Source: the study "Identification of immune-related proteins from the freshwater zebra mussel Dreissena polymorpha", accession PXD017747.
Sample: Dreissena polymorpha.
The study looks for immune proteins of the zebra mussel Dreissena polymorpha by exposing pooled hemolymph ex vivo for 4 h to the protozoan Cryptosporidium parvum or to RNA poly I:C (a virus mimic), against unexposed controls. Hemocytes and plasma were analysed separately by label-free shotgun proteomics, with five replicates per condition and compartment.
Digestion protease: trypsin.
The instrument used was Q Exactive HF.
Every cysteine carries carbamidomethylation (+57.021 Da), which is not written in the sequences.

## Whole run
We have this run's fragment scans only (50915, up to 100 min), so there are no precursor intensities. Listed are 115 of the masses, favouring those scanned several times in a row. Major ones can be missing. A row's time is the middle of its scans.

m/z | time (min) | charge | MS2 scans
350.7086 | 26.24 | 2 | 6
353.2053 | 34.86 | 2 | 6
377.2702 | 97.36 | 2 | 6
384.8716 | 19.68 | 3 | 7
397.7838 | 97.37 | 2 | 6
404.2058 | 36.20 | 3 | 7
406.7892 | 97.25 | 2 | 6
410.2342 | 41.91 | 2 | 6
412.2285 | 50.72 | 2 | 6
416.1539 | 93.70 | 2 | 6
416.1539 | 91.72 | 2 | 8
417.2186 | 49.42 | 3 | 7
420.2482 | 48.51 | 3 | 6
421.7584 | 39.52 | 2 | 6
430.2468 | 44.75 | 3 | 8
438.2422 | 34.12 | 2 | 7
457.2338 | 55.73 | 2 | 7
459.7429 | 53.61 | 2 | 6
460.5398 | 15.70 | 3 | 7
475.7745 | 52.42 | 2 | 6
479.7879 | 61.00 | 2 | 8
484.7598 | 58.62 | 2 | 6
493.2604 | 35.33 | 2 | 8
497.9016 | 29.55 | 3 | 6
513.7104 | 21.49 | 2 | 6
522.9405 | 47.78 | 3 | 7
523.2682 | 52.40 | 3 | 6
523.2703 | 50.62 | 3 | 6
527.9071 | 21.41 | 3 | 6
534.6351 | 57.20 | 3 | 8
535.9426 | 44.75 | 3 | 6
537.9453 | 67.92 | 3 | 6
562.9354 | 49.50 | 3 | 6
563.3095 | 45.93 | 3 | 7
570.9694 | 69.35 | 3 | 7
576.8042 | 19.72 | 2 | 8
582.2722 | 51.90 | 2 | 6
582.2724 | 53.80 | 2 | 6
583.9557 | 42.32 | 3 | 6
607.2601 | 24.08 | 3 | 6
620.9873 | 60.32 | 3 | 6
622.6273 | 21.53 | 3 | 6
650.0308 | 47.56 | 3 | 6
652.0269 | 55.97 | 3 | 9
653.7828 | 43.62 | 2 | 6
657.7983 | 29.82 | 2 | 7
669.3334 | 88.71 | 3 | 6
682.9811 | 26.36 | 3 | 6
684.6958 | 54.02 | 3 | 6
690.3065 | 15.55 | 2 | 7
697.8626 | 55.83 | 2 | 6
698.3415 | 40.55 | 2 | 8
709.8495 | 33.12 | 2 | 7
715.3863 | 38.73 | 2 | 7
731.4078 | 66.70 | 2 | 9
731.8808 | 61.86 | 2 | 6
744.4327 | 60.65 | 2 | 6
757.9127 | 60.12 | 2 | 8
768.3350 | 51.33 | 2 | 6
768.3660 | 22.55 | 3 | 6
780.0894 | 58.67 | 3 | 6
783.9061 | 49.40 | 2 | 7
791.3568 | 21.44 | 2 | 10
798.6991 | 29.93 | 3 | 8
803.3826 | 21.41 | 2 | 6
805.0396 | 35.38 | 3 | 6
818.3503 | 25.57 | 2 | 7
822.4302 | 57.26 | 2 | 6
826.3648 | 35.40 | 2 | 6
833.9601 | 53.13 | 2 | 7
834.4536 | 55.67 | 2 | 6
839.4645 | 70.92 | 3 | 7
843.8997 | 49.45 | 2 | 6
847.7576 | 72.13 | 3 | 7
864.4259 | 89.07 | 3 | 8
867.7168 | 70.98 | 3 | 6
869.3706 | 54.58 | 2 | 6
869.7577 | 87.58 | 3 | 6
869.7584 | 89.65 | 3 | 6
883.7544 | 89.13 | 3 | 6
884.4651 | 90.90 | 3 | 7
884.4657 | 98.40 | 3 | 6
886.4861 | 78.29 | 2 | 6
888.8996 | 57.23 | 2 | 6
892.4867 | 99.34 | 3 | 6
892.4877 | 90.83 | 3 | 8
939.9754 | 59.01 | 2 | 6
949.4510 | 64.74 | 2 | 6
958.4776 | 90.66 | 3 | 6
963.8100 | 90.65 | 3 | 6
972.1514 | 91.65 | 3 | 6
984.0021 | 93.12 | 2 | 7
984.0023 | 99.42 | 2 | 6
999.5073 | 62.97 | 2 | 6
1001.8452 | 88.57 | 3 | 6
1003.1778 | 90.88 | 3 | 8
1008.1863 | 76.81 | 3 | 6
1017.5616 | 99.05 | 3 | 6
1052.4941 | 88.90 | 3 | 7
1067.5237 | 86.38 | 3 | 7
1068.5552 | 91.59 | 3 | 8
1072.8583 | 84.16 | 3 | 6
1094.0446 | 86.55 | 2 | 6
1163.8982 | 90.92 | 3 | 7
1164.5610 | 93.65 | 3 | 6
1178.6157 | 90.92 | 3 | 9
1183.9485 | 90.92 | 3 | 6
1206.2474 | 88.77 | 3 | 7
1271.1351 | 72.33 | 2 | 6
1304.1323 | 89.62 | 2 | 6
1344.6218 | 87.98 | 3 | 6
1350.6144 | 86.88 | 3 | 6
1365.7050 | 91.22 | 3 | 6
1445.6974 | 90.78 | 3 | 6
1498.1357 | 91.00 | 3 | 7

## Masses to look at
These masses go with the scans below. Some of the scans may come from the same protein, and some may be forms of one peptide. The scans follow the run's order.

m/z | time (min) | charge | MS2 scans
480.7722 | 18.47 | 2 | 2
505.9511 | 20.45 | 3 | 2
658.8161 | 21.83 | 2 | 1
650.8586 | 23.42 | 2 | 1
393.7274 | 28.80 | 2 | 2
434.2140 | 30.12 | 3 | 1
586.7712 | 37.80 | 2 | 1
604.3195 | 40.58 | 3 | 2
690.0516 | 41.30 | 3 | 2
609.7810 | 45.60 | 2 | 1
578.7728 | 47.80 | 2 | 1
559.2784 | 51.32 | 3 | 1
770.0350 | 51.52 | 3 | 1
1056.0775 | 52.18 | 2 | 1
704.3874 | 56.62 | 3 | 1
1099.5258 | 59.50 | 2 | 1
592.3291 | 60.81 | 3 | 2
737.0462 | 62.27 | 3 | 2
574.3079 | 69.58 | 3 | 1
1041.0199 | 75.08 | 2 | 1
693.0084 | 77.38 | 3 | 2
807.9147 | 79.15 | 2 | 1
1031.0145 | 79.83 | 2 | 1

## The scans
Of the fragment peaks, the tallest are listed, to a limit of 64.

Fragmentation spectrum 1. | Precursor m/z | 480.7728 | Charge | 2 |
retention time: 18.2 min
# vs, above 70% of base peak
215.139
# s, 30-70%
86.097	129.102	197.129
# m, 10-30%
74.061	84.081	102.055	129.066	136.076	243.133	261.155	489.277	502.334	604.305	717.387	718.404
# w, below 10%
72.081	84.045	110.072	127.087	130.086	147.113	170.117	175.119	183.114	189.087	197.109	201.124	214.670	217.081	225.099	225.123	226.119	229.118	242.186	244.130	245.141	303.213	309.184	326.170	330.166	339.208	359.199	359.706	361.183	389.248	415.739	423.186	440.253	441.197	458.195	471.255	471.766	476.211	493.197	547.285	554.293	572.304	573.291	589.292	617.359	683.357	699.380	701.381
Hits:
#1 EITDLKNK (99%)
Protein: MIB/HERC2 domain-containing protein (DPMN_061406, A0A9D4C7D6)
Fragment annotation:
mz,ion
74.061,immonium T
84.045,immonium E-H2O
84.081,immonium K-NH3
86.097,immonium L/I
102.055,a1
129.102,y1-H2O
130.086,y1-NH3
147.113,y1
189.087,internal TD-CO
201.124,internal DL-CO
215.139,a2
217.081,internal TD
225.123,b2-H2O
229.118,internal DL
242.186,internal LK
243.133,b2
244.130,y2-NH3
261.155,y2
309.184,y5^2
326.170,b3-H2O
330.166,internal ITD
359.706,y6^2
389.248,y3
441.197,b4-H2O
471.255,internal DLKN
471.766,prec-H2O^2
502.334,y4
617.359,y5
683.357,b6-NH3
701.381,y6-NH3
718.404,y6

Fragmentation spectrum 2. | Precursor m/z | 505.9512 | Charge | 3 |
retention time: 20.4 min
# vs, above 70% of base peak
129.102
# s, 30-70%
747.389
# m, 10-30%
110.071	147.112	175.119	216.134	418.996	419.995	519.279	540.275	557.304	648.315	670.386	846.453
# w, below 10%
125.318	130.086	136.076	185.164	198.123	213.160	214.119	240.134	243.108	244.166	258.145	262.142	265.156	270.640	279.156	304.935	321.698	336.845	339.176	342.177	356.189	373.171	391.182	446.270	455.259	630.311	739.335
Hits:
#1 SKVNQLVVEKEDK (99%)
Protein: MIB/HERC2 domain-containing protein (DPMN_061406, A0A9D4C7D6)
Fragment annotation:
mz,ion
129.102,y1-H2O
130.086,y1-NH3
147.112,y1
185.164,internal LV-CO
198.123,b2-H2O
213.160,internal LV
214.119,internal VN
216.134,b2
240.134,internal EK-H2O
243.108,internal NQ
258.145,internal EK
262.142,y2
270.640,b5-NH3^2
279.156,b5^2
342.177,internal VNQ
373.171,y3-H2O
391.182,y3
455.259,internal VNQL
519.279,y4
540.275,b5-NH3
557.304,b5
630.311,y5-H2O
648.315,y5
670.386,b6
747.389,y6
846.453,y7

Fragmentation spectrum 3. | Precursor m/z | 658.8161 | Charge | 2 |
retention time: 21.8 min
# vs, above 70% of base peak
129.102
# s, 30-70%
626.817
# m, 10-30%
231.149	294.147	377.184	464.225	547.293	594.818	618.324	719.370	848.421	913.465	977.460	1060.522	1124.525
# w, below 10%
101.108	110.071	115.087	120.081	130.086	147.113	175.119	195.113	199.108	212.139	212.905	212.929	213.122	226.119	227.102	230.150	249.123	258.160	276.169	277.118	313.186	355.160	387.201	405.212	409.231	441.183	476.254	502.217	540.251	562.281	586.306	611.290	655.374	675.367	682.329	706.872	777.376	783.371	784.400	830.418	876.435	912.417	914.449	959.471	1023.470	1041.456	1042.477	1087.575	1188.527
Hits:
#1 KFEETAAVM[Oxidation]M[Oxidation]K (99%)
Protein: MIB/HERC2 domain-containing protein (DPMN_061406, A0A9D4C7D6)
Fragment annotation:
mz,ion
101.108,a1
120.081,immonium F
129.102,y1-H2O
130.086,y1-NH3
147.113,y1
230.150,y2-CH4SO
258.160,b2-H2O
276.169,b2
277.118,y2-NH3
294.147,y2
377.184,y3-CH4SO
387.201,b3-H2O
405.212,b3
441.183,y3
476.254,y4-CH4SO
540.251,y4
547.293,y5-CH4SO
611.290,y5
618.324,y6-CH4SO
626.817,prec-CH4SO^2
682.329,y6
719.370,y7-CH4SO
777.376,b7
783.371,y7
848.421,y8-CH4SO
876.435,b8
912.417,y8
977.460,y9-CH4SO
1023.470,b9
1041.456,y9
1124.525,y10-CH4SO
1188.527,y10

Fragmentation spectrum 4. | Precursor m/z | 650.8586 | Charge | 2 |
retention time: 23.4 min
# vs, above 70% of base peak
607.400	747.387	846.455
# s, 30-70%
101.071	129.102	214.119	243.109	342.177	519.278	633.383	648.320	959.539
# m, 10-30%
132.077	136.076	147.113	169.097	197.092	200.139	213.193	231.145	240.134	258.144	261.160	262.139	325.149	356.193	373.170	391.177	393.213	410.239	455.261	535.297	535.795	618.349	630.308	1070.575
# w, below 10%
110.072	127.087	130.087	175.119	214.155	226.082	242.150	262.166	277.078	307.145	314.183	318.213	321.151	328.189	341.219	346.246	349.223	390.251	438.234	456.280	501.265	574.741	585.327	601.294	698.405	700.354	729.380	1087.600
Relative to scan 2, this peptide measures about 215.13 Da lighter. Recurring here: that scan's y1, y2, y3, y4, y5, y6 and y7. Shifted by that mass: scan 2's b5 to 342.177 (b3 here), b6 to 455.261 (b4 here).
Hits:
#1 VNQLVVEKEDK (99%)
Protein: MIB/HERC2 domain-containing protein (DPMN_061406, A0A9D4C7D6)
Fragment annotation:
mz,ion
101.071,immonium Q
129.102,y1-H2O
130.087,y1-NH3
147.113,y1
197.092,b2-NH3
214.119,b2
214.155,internal QL-CO
240.134,internal EK-H2O
242.150,internal QL
243.109,internal NQ
258.144,internal EK
262.139,y2
314.183,a3
325.149,b3-NH3
328.189,internal VVE
341.219,internal QLV
342.177,b3
356.193,internal NQL
373.170,y3-H2O
391.177,y3
438.234,b4-NH3
455.261,b4
456.280,internal VVEK
501.265,y4-H2O
519.278,y4
535.297,y9-H2O^2
535.795,y9-NH3^2
630.308,y5-H2O
648.320,y5
729.380,y6-H2O
747.387,y6
846.455,y7
959.539,y8
1070.575,y9-NH3
1087.600,y9

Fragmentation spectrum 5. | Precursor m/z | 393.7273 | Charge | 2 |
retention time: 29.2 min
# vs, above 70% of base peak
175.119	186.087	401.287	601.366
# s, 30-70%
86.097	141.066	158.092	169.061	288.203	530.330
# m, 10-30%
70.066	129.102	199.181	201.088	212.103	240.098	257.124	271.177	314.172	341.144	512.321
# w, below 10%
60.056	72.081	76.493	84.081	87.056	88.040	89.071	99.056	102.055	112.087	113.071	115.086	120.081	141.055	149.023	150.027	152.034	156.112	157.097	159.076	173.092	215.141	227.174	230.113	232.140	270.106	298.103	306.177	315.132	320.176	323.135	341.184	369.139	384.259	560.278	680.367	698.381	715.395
Hits:
#1 ANAEILR (35%)
#2 ANAELIR (30%)
#3 ANAELLR (30%)
Protein: MIB/HERC2 domain-containing protein (DPMN_061406, A0A9D4C7D6)
Fragment annotation for the leading candidate:
mz,ion
86.097,immonium L/I
87.056,immonium N
102.055,immonium E
112.087,immonium R-NH3
158.092,a2
169.061,b2-NH3
173.092,internal AE-CO
175.119,y1
186.087,b2
199.181,internal IL-CO
201.088,internal AE
227.174,internal IL
240.098,b3-NH3
257.124,b3
271.177,y2-NH3
288.203,y2
314.172,internal AEI
315.132,internal NAE
369.139,b4-NH3
384.259,y3-NH3
401.287,y3
512.321,y4-H2O
530.330,y4
601.366,y5
698.381,y6-NH3

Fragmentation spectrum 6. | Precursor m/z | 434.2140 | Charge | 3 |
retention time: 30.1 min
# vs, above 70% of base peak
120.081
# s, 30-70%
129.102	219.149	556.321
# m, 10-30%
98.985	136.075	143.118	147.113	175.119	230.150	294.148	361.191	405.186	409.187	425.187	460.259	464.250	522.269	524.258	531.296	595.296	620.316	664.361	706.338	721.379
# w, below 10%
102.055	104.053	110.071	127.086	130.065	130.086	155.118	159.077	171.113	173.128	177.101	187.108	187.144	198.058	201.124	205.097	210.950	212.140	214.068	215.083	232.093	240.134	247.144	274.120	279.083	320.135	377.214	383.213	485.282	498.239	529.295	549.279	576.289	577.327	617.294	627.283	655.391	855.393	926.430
Against scan 3, the neutral mass is about 16.00 Da lighter. The peaks in common include that scan's y1 and y2. Shifted by that mass: scan 3's y3 to 425.187, y4 to 524.258, y5 to 595.296.
Hits:
#1 KFEETAAVMM[Oxidation]K (95%)
Protein: MIB/HERC2 domain-containing protein (DPMN_061406, A0A9D4C7D6)
Fragment annotation:
mz,ion
102.055,immonium E
104.053,immonium M
120.081,immonium F
129.102,y1-H2O
130.086,y1-NH3
147.113,y1
230.150,y2-CH4SO
294.148,y2
361.191,y3-CH4SO
377.214,a3
425.187,y3
460.259,y4-CH4SO
524.258,y4
531.296,y5-CH4SO
595.296,y5
617.294,b5-H2O
706.338,b6

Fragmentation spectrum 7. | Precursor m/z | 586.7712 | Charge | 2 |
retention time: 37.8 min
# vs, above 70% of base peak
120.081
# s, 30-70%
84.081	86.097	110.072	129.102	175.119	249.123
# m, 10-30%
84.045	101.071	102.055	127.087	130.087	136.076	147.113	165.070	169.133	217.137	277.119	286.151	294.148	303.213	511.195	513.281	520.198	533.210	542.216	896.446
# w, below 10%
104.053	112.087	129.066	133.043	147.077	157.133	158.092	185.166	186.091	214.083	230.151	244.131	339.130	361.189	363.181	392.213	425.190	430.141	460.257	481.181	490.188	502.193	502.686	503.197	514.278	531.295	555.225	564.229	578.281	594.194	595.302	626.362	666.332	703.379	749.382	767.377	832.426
Relative to scan 6, the neutral mass is about 128.09 Da lighter. Shared peaks include scan 6's y1, y2, y3 and y5.
Hits:
#1 FEETAAVMM[Oxidation]K (95%)
Protein: MIB/HERC2 domain-containing protein (DPMN_061406, A0A9D4C7D6)
Fragment annotation:
mz,ion
84.045,immonium E-H2O
84.081,immonium K-NH3
102.055,immonium E
104.053,immonium M
120.081,immonium F
129.102,y1-H2O
130.087,y1-NH3
147.113,y1
230.151,y2-CH4SO
244.131,internal TAA
249.123,a2
277.119,b2
294.148,y2
361.189,y3-CH4SO
425.190,y3
460.257,y4-CH4SO
531.295,y5-CH4SO
595.302,y5
666.332,y6
703.379,y7-CH4SO
767.377,y7
832.426,y8-CH4SO

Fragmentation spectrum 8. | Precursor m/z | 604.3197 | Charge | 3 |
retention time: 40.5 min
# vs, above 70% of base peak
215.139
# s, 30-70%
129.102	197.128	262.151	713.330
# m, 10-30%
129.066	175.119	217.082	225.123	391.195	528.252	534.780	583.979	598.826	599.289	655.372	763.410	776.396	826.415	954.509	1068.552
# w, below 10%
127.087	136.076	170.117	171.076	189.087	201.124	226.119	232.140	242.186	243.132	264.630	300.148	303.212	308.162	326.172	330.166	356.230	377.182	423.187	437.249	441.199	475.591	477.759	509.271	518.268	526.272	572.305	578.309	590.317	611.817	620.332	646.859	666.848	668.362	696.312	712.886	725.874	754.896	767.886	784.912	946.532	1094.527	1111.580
Hits: no peptide assigned

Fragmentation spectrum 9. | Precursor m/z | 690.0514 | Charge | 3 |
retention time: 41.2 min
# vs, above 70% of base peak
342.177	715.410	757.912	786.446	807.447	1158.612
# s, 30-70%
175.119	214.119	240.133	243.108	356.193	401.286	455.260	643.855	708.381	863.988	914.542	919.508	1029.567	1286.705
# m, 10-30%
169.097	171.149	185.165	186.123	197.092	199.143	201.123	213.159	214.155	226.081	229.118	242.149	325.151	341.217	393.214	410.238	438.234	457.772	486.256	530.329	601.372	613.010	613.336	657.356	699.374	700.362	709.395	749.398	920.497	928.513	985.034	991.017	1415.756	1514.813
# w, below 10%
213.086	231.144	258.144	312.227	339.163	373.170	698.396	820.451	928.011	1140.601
Relative to scan 4, the neutral mass is about 767.43 Da heavier. Shared peaks include that scan's b2, b3 and b4. Shifted by that mass: that scan's y1 to 914.542 (y8 here), y2 to 1029.567 (y9 here), y3 to 1158.612 (y10 here), y4 to 1286.705 (y11 here), y5 to 1415.756 (y12 here).
Hits:
#1 VNQLVVEKEDKANAELLR (99%)
Protein: MIB/HERC2 domain-containing protein (DPMN_061406, A0A9D4C7D6)
Fragment annotation:
mz,ion
171.149,internal VV-CO
175.119,y1
185.165,internal LV-CO
186.123,a2
197.092,b2-NH3
199.143,internal VV
201.123,internal VE-CO
213.159,internal LV
214.119,b2
214.155,internal QL-CO
229.118,internal VE
240.133,internal EK-H2O
242.149,internal QL
243.108,internal NQ
258.144,internal EK
312.227,internal LVV
325.151,b3-NH3
341.217,internal QLV
342.177,b3
356.193,internal NQL
373.170,internal KED
401.286,y3
438.234,b4-NH3
455.260,b4
457.772,y8^2
486.256,internal VEKE
530.329,y4
601.372,y5
643.855,y11^2
699.374,y12-H2O^2
708.381,y12^2
715.410,y6
749.398,y13-NH3^2
757.912,y13^2
786.446,y7
807.447,y14^2
863.988,y15^2
914.542,y8
919.508,y16-NH3^2
928.011,y16^2
985.034,y17^2
1029.567,y9
1140.601,y10-H2O
1158.612,y10
1286.705,y11
1415.756,y12
1514.813,y13

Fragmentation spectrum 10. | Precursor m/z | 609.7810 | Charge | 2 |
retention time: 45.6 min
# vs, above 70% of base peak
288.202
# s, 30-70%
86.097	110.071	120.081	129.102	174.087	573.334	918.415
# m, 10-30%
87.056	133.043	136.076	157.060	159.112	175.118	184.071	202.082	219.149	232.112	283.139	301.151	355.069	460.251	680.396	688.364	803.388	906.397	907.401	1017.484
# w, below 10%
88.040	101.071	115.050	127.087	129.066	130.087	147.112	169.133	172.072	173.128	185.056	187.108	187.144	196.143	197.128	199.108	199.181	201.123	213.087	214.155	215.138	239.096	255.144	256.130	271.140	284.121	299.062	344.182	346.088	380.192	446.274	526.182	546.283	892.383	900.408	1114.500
Hits:
#1 NSVDDDIGDIR (99%)
Protein: a variant or close relative of MIB/HERC2 domain-containing protein (DPMN_061406, A0A9D4C7D6)
Fragment annotation:
mz,ion
86.097,immonium L/I
87.056,a1
88.040,immonium D
159.112,internal SV-CO
174.087,a2
175.118,y1
184.071,b2-H2O
185.056,b2-NH3
187.108,internal SV
202.082,b2
283.139,b3-H2O
284.121,b3-NH3
288.202,y2
301.151,b3
346.088,internal DDD
460.251,y4
573.334,y5
688.364,y6
803.388,y7
900.408,y8-H2O
918.415,y8
1017.484,y9

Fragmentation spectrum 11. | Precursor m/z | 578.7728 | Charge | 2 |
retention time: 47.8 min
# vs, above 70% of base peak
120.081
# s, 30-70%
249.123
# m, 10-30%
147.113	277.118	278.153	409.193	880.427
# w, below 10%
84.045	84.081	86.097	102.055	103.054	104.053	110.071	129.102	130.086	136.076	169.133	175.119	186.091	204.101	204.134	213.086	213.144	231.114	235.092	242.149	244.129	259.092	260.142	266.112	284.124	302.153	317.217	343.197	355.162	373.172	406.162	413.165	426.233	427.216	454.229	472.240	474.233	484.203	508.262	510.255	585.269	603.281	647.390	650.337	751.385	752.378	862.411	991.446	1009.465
Relative to scan 7, this peptide measures about 16.00 Da lighter. Shared peaks include scan 7's b2 and y1. Moved by the same mass: that scan's y2 to 278.153, y3 to 409.193, y6 to 650.337, y7 to 751.385.
Hits:
#1 FEETAAVMMK (99%)
Protein: MIB/HERC2 domain-containing protein (DPMN_061406, A0A9D4C7D6)
Fragment annotation:
mz,ion
84.045,immonium E-H2O
84.081,immonium K-NH3
102.055,immonium E
104.053,immonium M
120.081,immonium F
129.102,y1-H2O
130.086,y1-NH3
147.113,y1
231.114,internal VM
242.149,internal AAV
244.129,internal TAA
249.123,a2
259.092,internal EE
260.142,y2-H2O
277.118,b2
278.153,y2
302.153,internal AVM
343.197,internal TAAV
373.172,internal ETAA
406.162,b3
409.193,y3
508.262,y4
650.337,y6
751.385,y7
862.411,y8-H2O
880.427,y8
1009.465,y9

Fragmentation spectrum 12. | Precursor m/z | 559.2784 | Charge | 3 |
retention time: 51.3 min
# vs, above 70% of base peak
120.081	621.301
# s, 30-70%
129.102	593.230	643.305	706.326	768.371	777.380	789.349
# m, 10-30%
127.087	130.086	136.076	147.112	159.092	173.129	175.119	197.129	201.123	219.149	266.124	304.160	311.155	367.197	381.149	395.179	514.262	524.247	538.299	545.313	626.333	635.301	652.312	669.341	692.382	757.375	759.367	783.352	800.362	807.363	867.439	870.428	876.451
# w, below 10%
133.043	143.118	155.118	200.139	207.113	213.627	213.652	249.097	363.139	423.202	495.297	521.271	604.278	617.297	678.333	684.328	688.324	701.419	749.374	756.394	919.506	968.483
Relative to scan 3, this peptide measures about 359.20 Da heavier. The peaks in common include that scan's b7, b8 and y1.
Hits:
#1 KFEETAAVMMK[Carbamyl]GYK (90%)
Protein: MIB/HERC2 domain-containing protein (DPMN_061406, A0A9D4C7D6)
Fragment annotation:
mz,ion
120.081,immonium F
129.102,y1-H2O
130.086,y1-NH3
136.076,immonium Y
147.112,y1
367.197,y3
521.271,y9^2
538.299,y4
617.297,b5-H2O
635.301,b5
652.312,y5-NH3
669.341,y5
688.324,b6-H2O
759.367,b7-H2O
777.380,b7
783.352,y6-NH3
876.451,b8

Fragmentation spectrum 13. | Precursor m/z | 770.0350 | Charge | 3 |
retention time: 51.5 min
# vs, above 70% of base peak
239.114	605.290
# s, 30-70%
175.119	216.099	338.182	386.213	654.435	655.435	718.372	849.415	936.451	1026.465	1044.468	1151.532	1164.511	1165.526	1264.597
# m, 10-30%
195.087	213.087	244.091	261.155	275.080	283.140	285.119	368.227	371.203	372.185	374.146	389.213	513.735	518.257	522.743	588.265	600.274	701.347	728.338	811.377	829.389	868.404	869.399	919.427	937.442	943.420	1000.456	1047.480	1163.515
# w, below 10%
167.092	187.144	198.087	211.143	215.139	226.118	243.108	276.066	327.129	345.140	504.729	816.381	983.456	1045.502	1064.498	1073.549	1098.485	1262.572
Hits:
#1 THVFDQTNTLSQSMISEQNK (99%)
Protein: MIB/HERC2 domain-containing protein (DPMN_061406, A0A9D4C7D6)
Fragment annotation:
mz,ion
187.144,internal TL-CO
198.087,internal TN-H2O
215.139,internal TL
216.099,internal TN
239.114,b2
243.108,internal QN
244.091,internal DQ
261.155,y2
327.129,internal DQT-H2O
338.182,b3
345.140,internal DQT
371.203,y3-H2O
372.185,y3-NH3
389.213,y3
513.735,b9-H2O^2
518.257,y4
522.743,b9^2
588.265,y5-NH3
600.274,b5
605.290,y5
701.347,y6-NH3
718.372,y6
728.338,b6
811.377,b7-H2O
829.389,b7
849.415,y7
919.427,y8-NH3
936.451,y8
943.420,b8
1026.465,b9-H2O
1044.468,b9
1047.480,y9-NH3
1064.498,y9
1151.532,y10
1264.597,y11

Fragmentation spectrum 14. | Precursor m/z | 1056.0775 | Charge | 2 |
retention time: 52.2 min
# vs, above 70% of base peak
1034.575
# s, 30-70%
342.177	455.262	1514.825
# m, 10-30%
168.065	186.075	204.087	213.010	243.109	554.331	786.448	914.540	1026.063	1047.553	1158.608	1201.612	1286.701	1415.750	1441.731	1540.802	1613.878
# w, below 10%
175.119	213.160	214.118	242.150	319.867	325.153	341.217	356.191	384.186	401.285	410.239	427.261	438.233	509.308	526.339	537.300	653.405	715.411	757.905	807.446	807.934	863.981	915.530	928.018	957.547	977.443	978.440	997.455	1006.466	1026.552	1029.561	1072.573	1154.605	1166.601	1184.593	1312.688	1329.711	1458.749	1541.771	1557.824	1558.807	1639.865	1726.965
Relative to scan 9, the neutral mass is about 43.01 Da heavier. Shared peaks include scan 9's b2, b3, b4, y1, y3, y6 and y7. Shifted by that mass: scan 9's y8 to 957.547, y9 to 1072.573, y10 to 1201.612, y11 to 1329.711, y12 to 1458.749.
Hits:
#1 VNQLVVEKEDK[Carbamyl]ANAELLR (85%)
#2 another sequence or form (15%)
Protein: MIB/HERC2 domain-containing protein (DPMN_061406, A0A9D4C7D6)
Fragment annotation:
mz,ion
175.119,y1
214.118,b2
325.153,b3-NH3
341.217,internal QLV
342.177,b3
356.191,internal NQL
401.285,y3
438.233,b4-NH3
455.262,b4
537.300,b5-NH3
554.331,b5
653.405,b6
715.411,y6
786.448,y7
957.547,y8
1047.553,prec-NH3^2
1072.573,y9
1154.605,b10
1184.593,y10-NH3
1201.612,y10
1312.688,y11-NH3
1329.711,y11
1441.731,y12-NH3
1458.749,y12
1540.802,y13-NH3
1557.824,y13
1639.865,y14-NH3

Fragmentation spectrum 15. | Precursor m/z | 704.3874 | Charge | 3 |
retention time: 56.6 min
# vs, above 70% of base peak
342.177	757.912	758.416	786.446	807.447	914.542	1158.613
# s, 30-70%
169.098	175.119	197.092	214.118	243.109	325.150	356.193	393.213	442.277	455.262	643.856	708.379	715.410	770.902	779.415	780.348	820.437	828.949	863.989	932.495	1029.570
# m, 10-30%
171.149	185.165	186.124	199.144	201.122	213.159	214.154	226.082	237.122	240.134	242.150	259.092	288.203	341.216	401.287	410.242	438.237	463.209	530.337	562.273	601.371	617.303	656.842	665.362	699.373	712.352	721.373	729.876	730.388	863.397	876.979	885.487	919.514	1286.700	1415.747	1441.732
Hits: unassigned

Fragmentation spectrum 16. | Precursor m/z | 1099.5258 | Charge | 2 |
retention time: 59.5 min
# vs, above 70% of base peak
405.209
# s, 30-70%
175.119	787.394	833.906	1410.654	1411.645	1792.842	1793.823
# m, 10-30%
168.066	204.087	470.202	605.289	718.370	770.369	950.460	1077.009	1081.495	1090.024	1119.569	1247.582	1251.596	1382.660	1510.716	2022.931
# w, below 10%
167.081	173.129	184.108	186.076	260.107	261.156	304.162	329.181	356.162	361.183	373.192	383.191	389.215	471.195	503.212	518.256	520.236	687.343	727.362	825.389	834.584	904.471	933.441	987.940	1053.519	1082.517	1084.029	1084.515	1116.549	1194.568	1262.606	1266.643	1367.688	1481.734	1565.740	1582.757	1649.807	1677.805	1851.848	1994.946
Hits:
#1 QMLDQTNTFSQSVISEQNK (45%)
#2 QMIDQTNTFSQSVISEQNK (45%)
Protein: a variant or close relative of MIB/HERC2 domain-containing protein (DPMN_061406, A0A9D4C7D6)
Fragment annotation for the leading candidate:
mz,ion
260.107,b2
261.156,y2
356.162,b3-NH3
373.192,b3
389.215,y3
470.202,b4-H2O
471.195,b4-NH3
518.256,y4
605.289,y5
718.370,y6
904.471,y8
1119.569,y10
1266.643,y11
1367.688,y12
1481.734,y13
1565.740,y14-NH3
1582.757,y14
Likely also present: SIQSDRVCGLMYPGLDTER (2+, m/z 1099.02): y1 175.119, y2 304.162, b3 329.181, y3 405.209, y4 520.236, b6 687.343, y7 787.394, y8 950.460, y9 1081.495, b10 1116.549, b11 1247.582, y11 1251.596, b12 1410.654, b15 1677.805, b16 1792.842, b18 2022.931

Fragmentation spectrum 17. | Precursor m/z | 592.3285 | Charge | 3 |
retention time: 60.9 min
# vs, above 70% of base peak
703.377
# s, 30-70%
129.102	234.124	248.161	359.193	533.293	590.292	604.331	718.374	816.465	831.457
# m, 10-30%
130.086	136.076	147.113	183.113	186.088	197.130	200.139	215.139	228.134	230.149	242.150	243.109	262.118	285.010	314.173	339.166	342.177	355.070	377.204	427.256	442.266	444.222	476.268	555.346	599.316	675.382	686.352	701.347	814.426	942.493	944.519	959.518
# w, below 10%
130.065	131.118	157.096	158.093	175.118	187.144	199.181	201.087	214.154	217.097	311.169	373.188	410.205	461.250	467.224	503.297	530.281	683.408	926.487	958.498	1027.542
Hits:
#1 NFKAELLQLNAGVETK (99%)
Protein: MIB/HERC2 domain-containing protein (DPMN_061406, A0A9D4C7D6)
Fragment annotation:
mz,ion
129.102,y1-H2O
130.086,y1-NH3
147.113,y1
157.096,internal GV
158.093,internal NA-CO
186.088,internal NA
200.139,internal KA
201.087,internal AE
214.154,internal LQ-CO
228.134,internal LN
230.149,y2-H2O
234.124,a2
242.150,internal LQ
243.109,internal NAG
248.161,y2
262.118,b2
314.173,internal AEL
342.177,internal NAGV
359.193,y3-H2O
373.188,b3-NH3
377.204,y3
427.256,internal AELL
442.266,internal KAEL
444.222,b4-NH3
461.250,b4
476.268,y4
533.293,y5
590.292,b5
604.331,y6
675.382,a6
686.352,b6-NH3
701.347,y7-NH3
703.377,b6
718.374,y7
814.426,y8-NH3
816.465,b7
831.457,y8
942.493,y9-NH3
944.519,b8
959.518,y9

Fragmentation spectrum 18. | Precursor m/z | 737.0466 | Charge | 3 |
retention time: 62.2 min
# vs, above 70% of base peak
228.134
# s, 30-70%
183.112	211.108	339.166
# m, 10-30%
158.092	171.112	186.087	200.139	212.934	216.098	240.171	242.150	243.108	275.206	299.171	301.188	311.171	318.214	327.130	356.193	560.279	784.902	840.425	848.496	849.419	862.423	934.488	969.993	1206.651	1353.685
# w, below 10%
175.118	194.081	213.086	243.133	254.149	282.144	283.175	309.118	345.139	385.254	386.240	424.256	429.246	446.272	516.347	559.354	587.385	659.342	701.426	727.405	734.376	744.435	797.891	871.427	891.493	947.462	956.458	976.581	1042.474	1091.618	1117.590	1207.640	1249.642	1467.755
Hits: unassigned

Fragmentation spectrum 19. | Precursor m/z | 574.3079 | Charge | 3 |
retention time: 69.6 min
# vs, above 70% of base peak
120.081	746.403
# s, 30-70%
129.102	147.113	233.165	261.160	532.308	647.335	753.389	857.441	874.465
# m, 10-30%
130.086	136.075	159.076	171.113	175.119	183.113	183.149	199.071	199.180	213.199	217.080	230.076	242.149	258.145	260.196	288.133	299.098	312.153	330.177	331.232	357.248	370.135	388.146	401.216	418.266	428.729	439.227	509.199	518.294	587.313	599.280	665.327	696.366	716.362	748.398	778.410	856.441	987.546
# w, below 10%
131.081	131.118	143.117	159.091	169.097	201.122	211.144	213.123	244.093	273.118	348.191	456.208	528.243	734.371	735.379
Hits:
#1 LFSAVSEIQVDNSALK (99%)
Protein: MIB/HERC2 domain-containing protein (DPMN_061406, A0A9D4C7D6)
Fragment annotation:
mz,ion
120.081,immonium F
129.102,y1-H2O
130.086,y1-NH3
131.081,internal SA-CO
143.117,internal AV-CO
147.113,y1
159.076,internal SA
171.113,internal AV
199.071,internal SE-H2O
201.122,y4-NH3^2
217.080,internal SE
230.076,internal DN
233.165,a2
242.149,internal IQ
258.145,y5-NH3^2
260.196,y2
261.160,b2
273.118,internal NSA
330.177,b3-H2O
331.232,y3
348.191,b3
388.146,internal DNSA
401.216,b4-H2O
418.266,y4
428.729,y8-H2O^2
518.294,b5
532.308,y5
587.313,b6-H2O
647.335,y6
716.362,b7-H2O
734.371,b7
746.403,y7
857.441,y8-NH3
874.465,y8
987.546,y9

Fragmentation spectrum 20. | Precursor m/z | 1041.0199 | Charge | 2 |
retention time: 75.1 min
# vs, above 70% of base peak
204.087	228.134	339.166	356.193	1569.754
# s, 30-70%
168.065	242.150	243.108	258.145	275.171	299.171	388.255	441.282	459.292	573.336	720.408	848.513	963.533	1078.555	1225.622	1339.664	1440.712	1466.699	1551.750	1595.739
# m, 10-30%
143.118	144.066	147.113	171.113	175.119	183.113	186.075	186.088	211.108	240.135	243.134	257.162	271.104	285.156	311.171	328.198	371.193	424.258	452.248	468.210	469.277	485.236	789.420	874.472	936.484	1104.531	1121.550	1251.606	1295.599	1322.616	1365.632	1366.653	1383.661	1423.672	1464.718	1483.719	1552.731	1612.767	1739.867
Hits: no confident match

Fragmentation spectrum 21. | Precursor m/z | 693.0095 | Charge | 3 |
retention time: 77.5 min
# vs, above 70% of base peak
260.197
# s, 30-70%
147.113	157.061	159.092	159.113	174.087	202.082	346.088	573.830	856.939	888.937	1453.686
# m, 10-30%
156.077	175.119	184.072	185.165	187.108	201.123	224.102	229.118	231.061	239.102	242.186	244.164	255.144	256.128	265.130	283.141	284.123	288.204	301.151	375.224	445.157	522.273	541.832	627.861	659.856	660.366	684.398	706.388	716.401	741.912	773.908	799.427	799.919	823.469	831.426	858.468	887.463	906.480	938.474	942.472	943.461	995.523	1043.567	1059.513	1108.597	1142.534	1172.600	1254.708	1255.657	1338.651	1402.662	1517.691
Hits:
#1 NSVDDDIGDIRLEIM[Oxidation]DLK (99%)
Protein: a variant or close relative of MIB/HERC2 domain-containing protein (DPMN_061406, A0A9D4C7D6)
Fragment annotation:
mz,ion
147.113,y1
159.113,internal SV-CO
174.087,a2
184.072,b2-H2O
187.108,internal SV
201.123,internal DI-CO
202.082,b2
229.118,internal DI
231.061,internal DD
242.186,y2-H2O
260.197,y2
283.141,b3-H2O
284.123,b3-NH3
301.151,b3
346.088,internal DDD
375.224,y3
445.157,internal VDDD
541.832,y9-CH4SO^2
573.830,y9^2
627.861,y11-CH4SO^2
659.856,y11^2
684.398,y12-CH4SO^2
716.401,y12^2
741.912,y13-CH4SO^2
773.908,y13^2
799.427,y14-CH4SO^2
831.426,y14^2
856.939,y15-CH4SO^2
888.937,y15^2
938.474,y16^2
1254.708,y11-CH4SO

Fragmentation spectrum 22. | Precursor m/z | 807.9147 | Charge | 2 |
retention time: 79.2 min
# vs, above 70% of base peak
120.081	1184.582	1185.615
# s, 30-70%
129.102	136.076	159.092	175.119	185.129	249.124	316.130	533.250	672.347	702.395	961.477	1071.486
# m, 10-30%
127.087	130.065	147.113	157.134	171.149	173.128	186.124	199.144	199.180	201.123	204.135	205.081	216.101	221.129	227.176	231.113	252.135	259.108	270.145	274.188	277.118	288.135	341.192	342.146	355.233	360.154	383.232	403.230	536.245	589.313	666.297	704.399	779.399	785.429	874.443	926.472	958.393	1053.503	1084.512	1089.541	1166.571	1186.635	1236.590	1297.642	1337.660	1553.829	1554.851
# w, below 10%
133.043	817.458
Hits:
#1 MGYEGKYELLILAD (90%)
Protein: a variant or close relative of MIB/HERC2 domain-containing protein (DPMN_061406, A0A9D4C7D6)
Fragment annotation:
mz,ion
136.076,immonium Y
205.081,y2
536.245,b9^2
666.297,b6
958.393,b8
1071.486,b9
1166.571,b10-H2O
1184.582,b10
1297.642,b11
Likely also present: EFTFQSGDLWEVR (2+, m/z 807.39): y1 175.119, y2 274.188, b2 277.118, y3 403.230, y4 589.313, y5 702.395, y7 874.443, y8 961.477

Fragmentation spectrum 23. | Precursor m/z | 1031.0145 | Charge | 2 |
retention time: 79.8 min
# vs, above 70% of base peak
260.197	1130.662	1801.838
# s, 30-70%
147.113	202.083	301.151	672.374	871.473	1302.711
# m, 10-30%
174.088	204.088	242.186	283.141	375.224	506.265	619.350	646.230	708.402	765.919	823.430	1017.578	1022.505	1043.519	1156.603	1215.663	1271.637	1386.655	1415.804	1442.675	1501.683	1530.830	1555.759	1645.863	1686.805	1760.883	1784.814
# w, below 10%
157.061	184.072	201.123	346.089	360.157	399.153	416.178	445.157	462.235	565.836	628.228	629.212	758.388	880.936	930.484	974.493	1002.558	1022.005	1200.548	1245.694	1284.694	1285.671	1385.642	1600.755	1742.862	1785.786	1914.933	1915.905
Compared with scan 21, this peptide measures about 15.99 Da lighter. The peaks in common include that scan's b2, b3, y1, y2 and y3. Moved by the same mass, divided by the ion's charge: scan 21's y9^2 to 565.836, y12^2 to 708.402, y13^2 to 765.919, y14^2 to 823.430, y15^2 to 880.936.
Hits:
#1 NSVDDDIGDIRLEIMDLK (99%)
Protein: a variant or close relative of MIB/HERC2 domain-containing protein (DPMN_061406, A0A9D4C7D6)
Fragment annotation:
mz,ion
147.113,y1
174.088,a2
184.072,b2-H2O
202.083,b2
242.186,y2-H2O
260.197,y2
283.141,b3-H2O
301.151,b3
346.089,internal DDD
360.157,internal IMD
375.224,y3
399.153,b4-NH3
416.178,b4
445.157,internal VDDD
506.265,y4
565.836,y9^2
619.350,y5
628.228,b6-H2O
629.212,b6-NH3
646.230,b6
708.402,y12^2
765.919,y13^2
823.430,y14^2
880.936,y15^2
930.484,y16^2
1017.578,y8
1022.005,prec-H2O^2
1022.505,prec-NH3^2
1130.662,y9
1200.548,b11
1245.694,y10
1284.694,y11-H2O
1285.671,y11-NH3
1302.711,y11
1415.804,y12
1442.675,b13
1530.830,y13
1555.759,b14
1645.863,y14
1686.805,b15
1742.862,y15-H2O
1760.883,y15
1784.814,b16-NH3
1801.838,b16
1914.933,b17

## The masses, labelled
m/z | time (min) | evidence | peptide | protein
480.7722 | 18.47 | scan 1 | EITDLKNK | MIB/HERC2 domain-containing protein (A0A9D4C7D6)
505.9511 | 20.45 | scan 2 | SKVNQLVVEKEDK | MIB/HERC2 domain-containing protein (A0A9D4C7D6)
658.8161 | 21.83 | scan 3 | KFEETAAVM[Oxidation]M[Oxidation]K | MIB/HERC2 domain-containing protein (A0A9D4C7D6)
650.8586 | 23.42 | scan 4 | VNQLVVEKEDK | MIB/HERC2 domain-containing protein (A0A9D4C7D6)
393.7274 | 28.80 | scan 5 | ANAEILR (I or L uncertain) | MIB/HERC2 domain-containing protein (A0A9D4C7D6)
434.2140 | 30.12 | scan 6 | KFEETAAVMM[Oxidation]K | MIB/HERC2 domain-containing protein (A0A9D4C7D6)
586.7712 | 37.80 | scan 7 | FEETAAVMM[Oxidation]K | MIB/HERC2 domain-containing protein (A0A9D4C7D6)
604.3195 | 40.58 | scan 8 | not assigned | -
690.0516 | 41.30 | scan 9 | VNQLVVEKEDKANAELLR | MIB/HERC2 domain-containing protein (A0A9D4C7D6)
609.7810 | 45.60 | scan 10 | NSVDDDIGDIR | a variant or close relative of MIB/HERC2 domain-containing protein (A0A9D4C7D6)
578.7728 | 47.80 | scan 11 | FEETAAVMMK | MIB/HERC2 domain-containing protein (A0A9D4C7D6)
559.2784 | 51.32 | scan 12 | KFEETAAVMMK[Carbamyl]GYK | MIB/HERC2 domain-containing protein (A0A9D4C7D6)
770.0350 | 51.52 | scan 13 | THVFDQTNTLSQSMISEQNK | MIB/HERC2 domain-containing protein (A0A9D4C7D6)
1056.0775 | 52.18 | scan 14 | VNQLVVEKEDK[Carbamyl]ANAELLR | MIB/HERC2 domain-containing protein (A0A9D4C7D6)
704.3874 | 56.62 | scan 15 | not assigned | -
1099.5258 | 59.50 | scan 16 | QMLDQTNTFSQSVISEQNK (I or L uncertain) | a variant or close relative of MIB/HERC2 domain-containing protein (A0A9D4C7D6)
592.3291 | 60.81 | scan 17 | NFKAELLQLNAGVETK | MIB/HERC2 domain-containing protein (A0A9D4C7D6)
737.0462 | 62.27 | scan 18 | not assigned | -
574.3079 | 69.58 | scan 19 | LFSAVSEIQVDNSALK | MIB/HERC2 domain-containing protein (A0A9D4C7D6)
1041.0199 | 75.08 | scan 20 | not assigned | -
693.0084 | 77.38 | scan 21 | NSVDDDIGDIRLEIM[Oxidation]DLK | a variant or close relative of MIB/HERC2 domain-containing protein (A0A9D4C7D6)
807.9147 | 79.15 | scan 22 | MGYEGKYELLILAD | a variant or close relative of MIB/HERC2 domain-containing protein (A0A9D4C7D6)
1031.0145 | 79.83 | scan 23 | NSVDDDIGDIRLEIMDLK | a variant or close relative of MIB/HERC2 domain-containing protein (A0A9D4C7D6)

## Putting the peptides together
- Scans 1, 2, 3, 4, 5, 6, 7, 9, 10, 11, 12, 13, 14, 16, 17, 19, 21, 22 and 23: 15 peptides of MIB/HERC2 domain-containing protein (DPMN_061406, A0A9D4C7D6) or of its close relatives.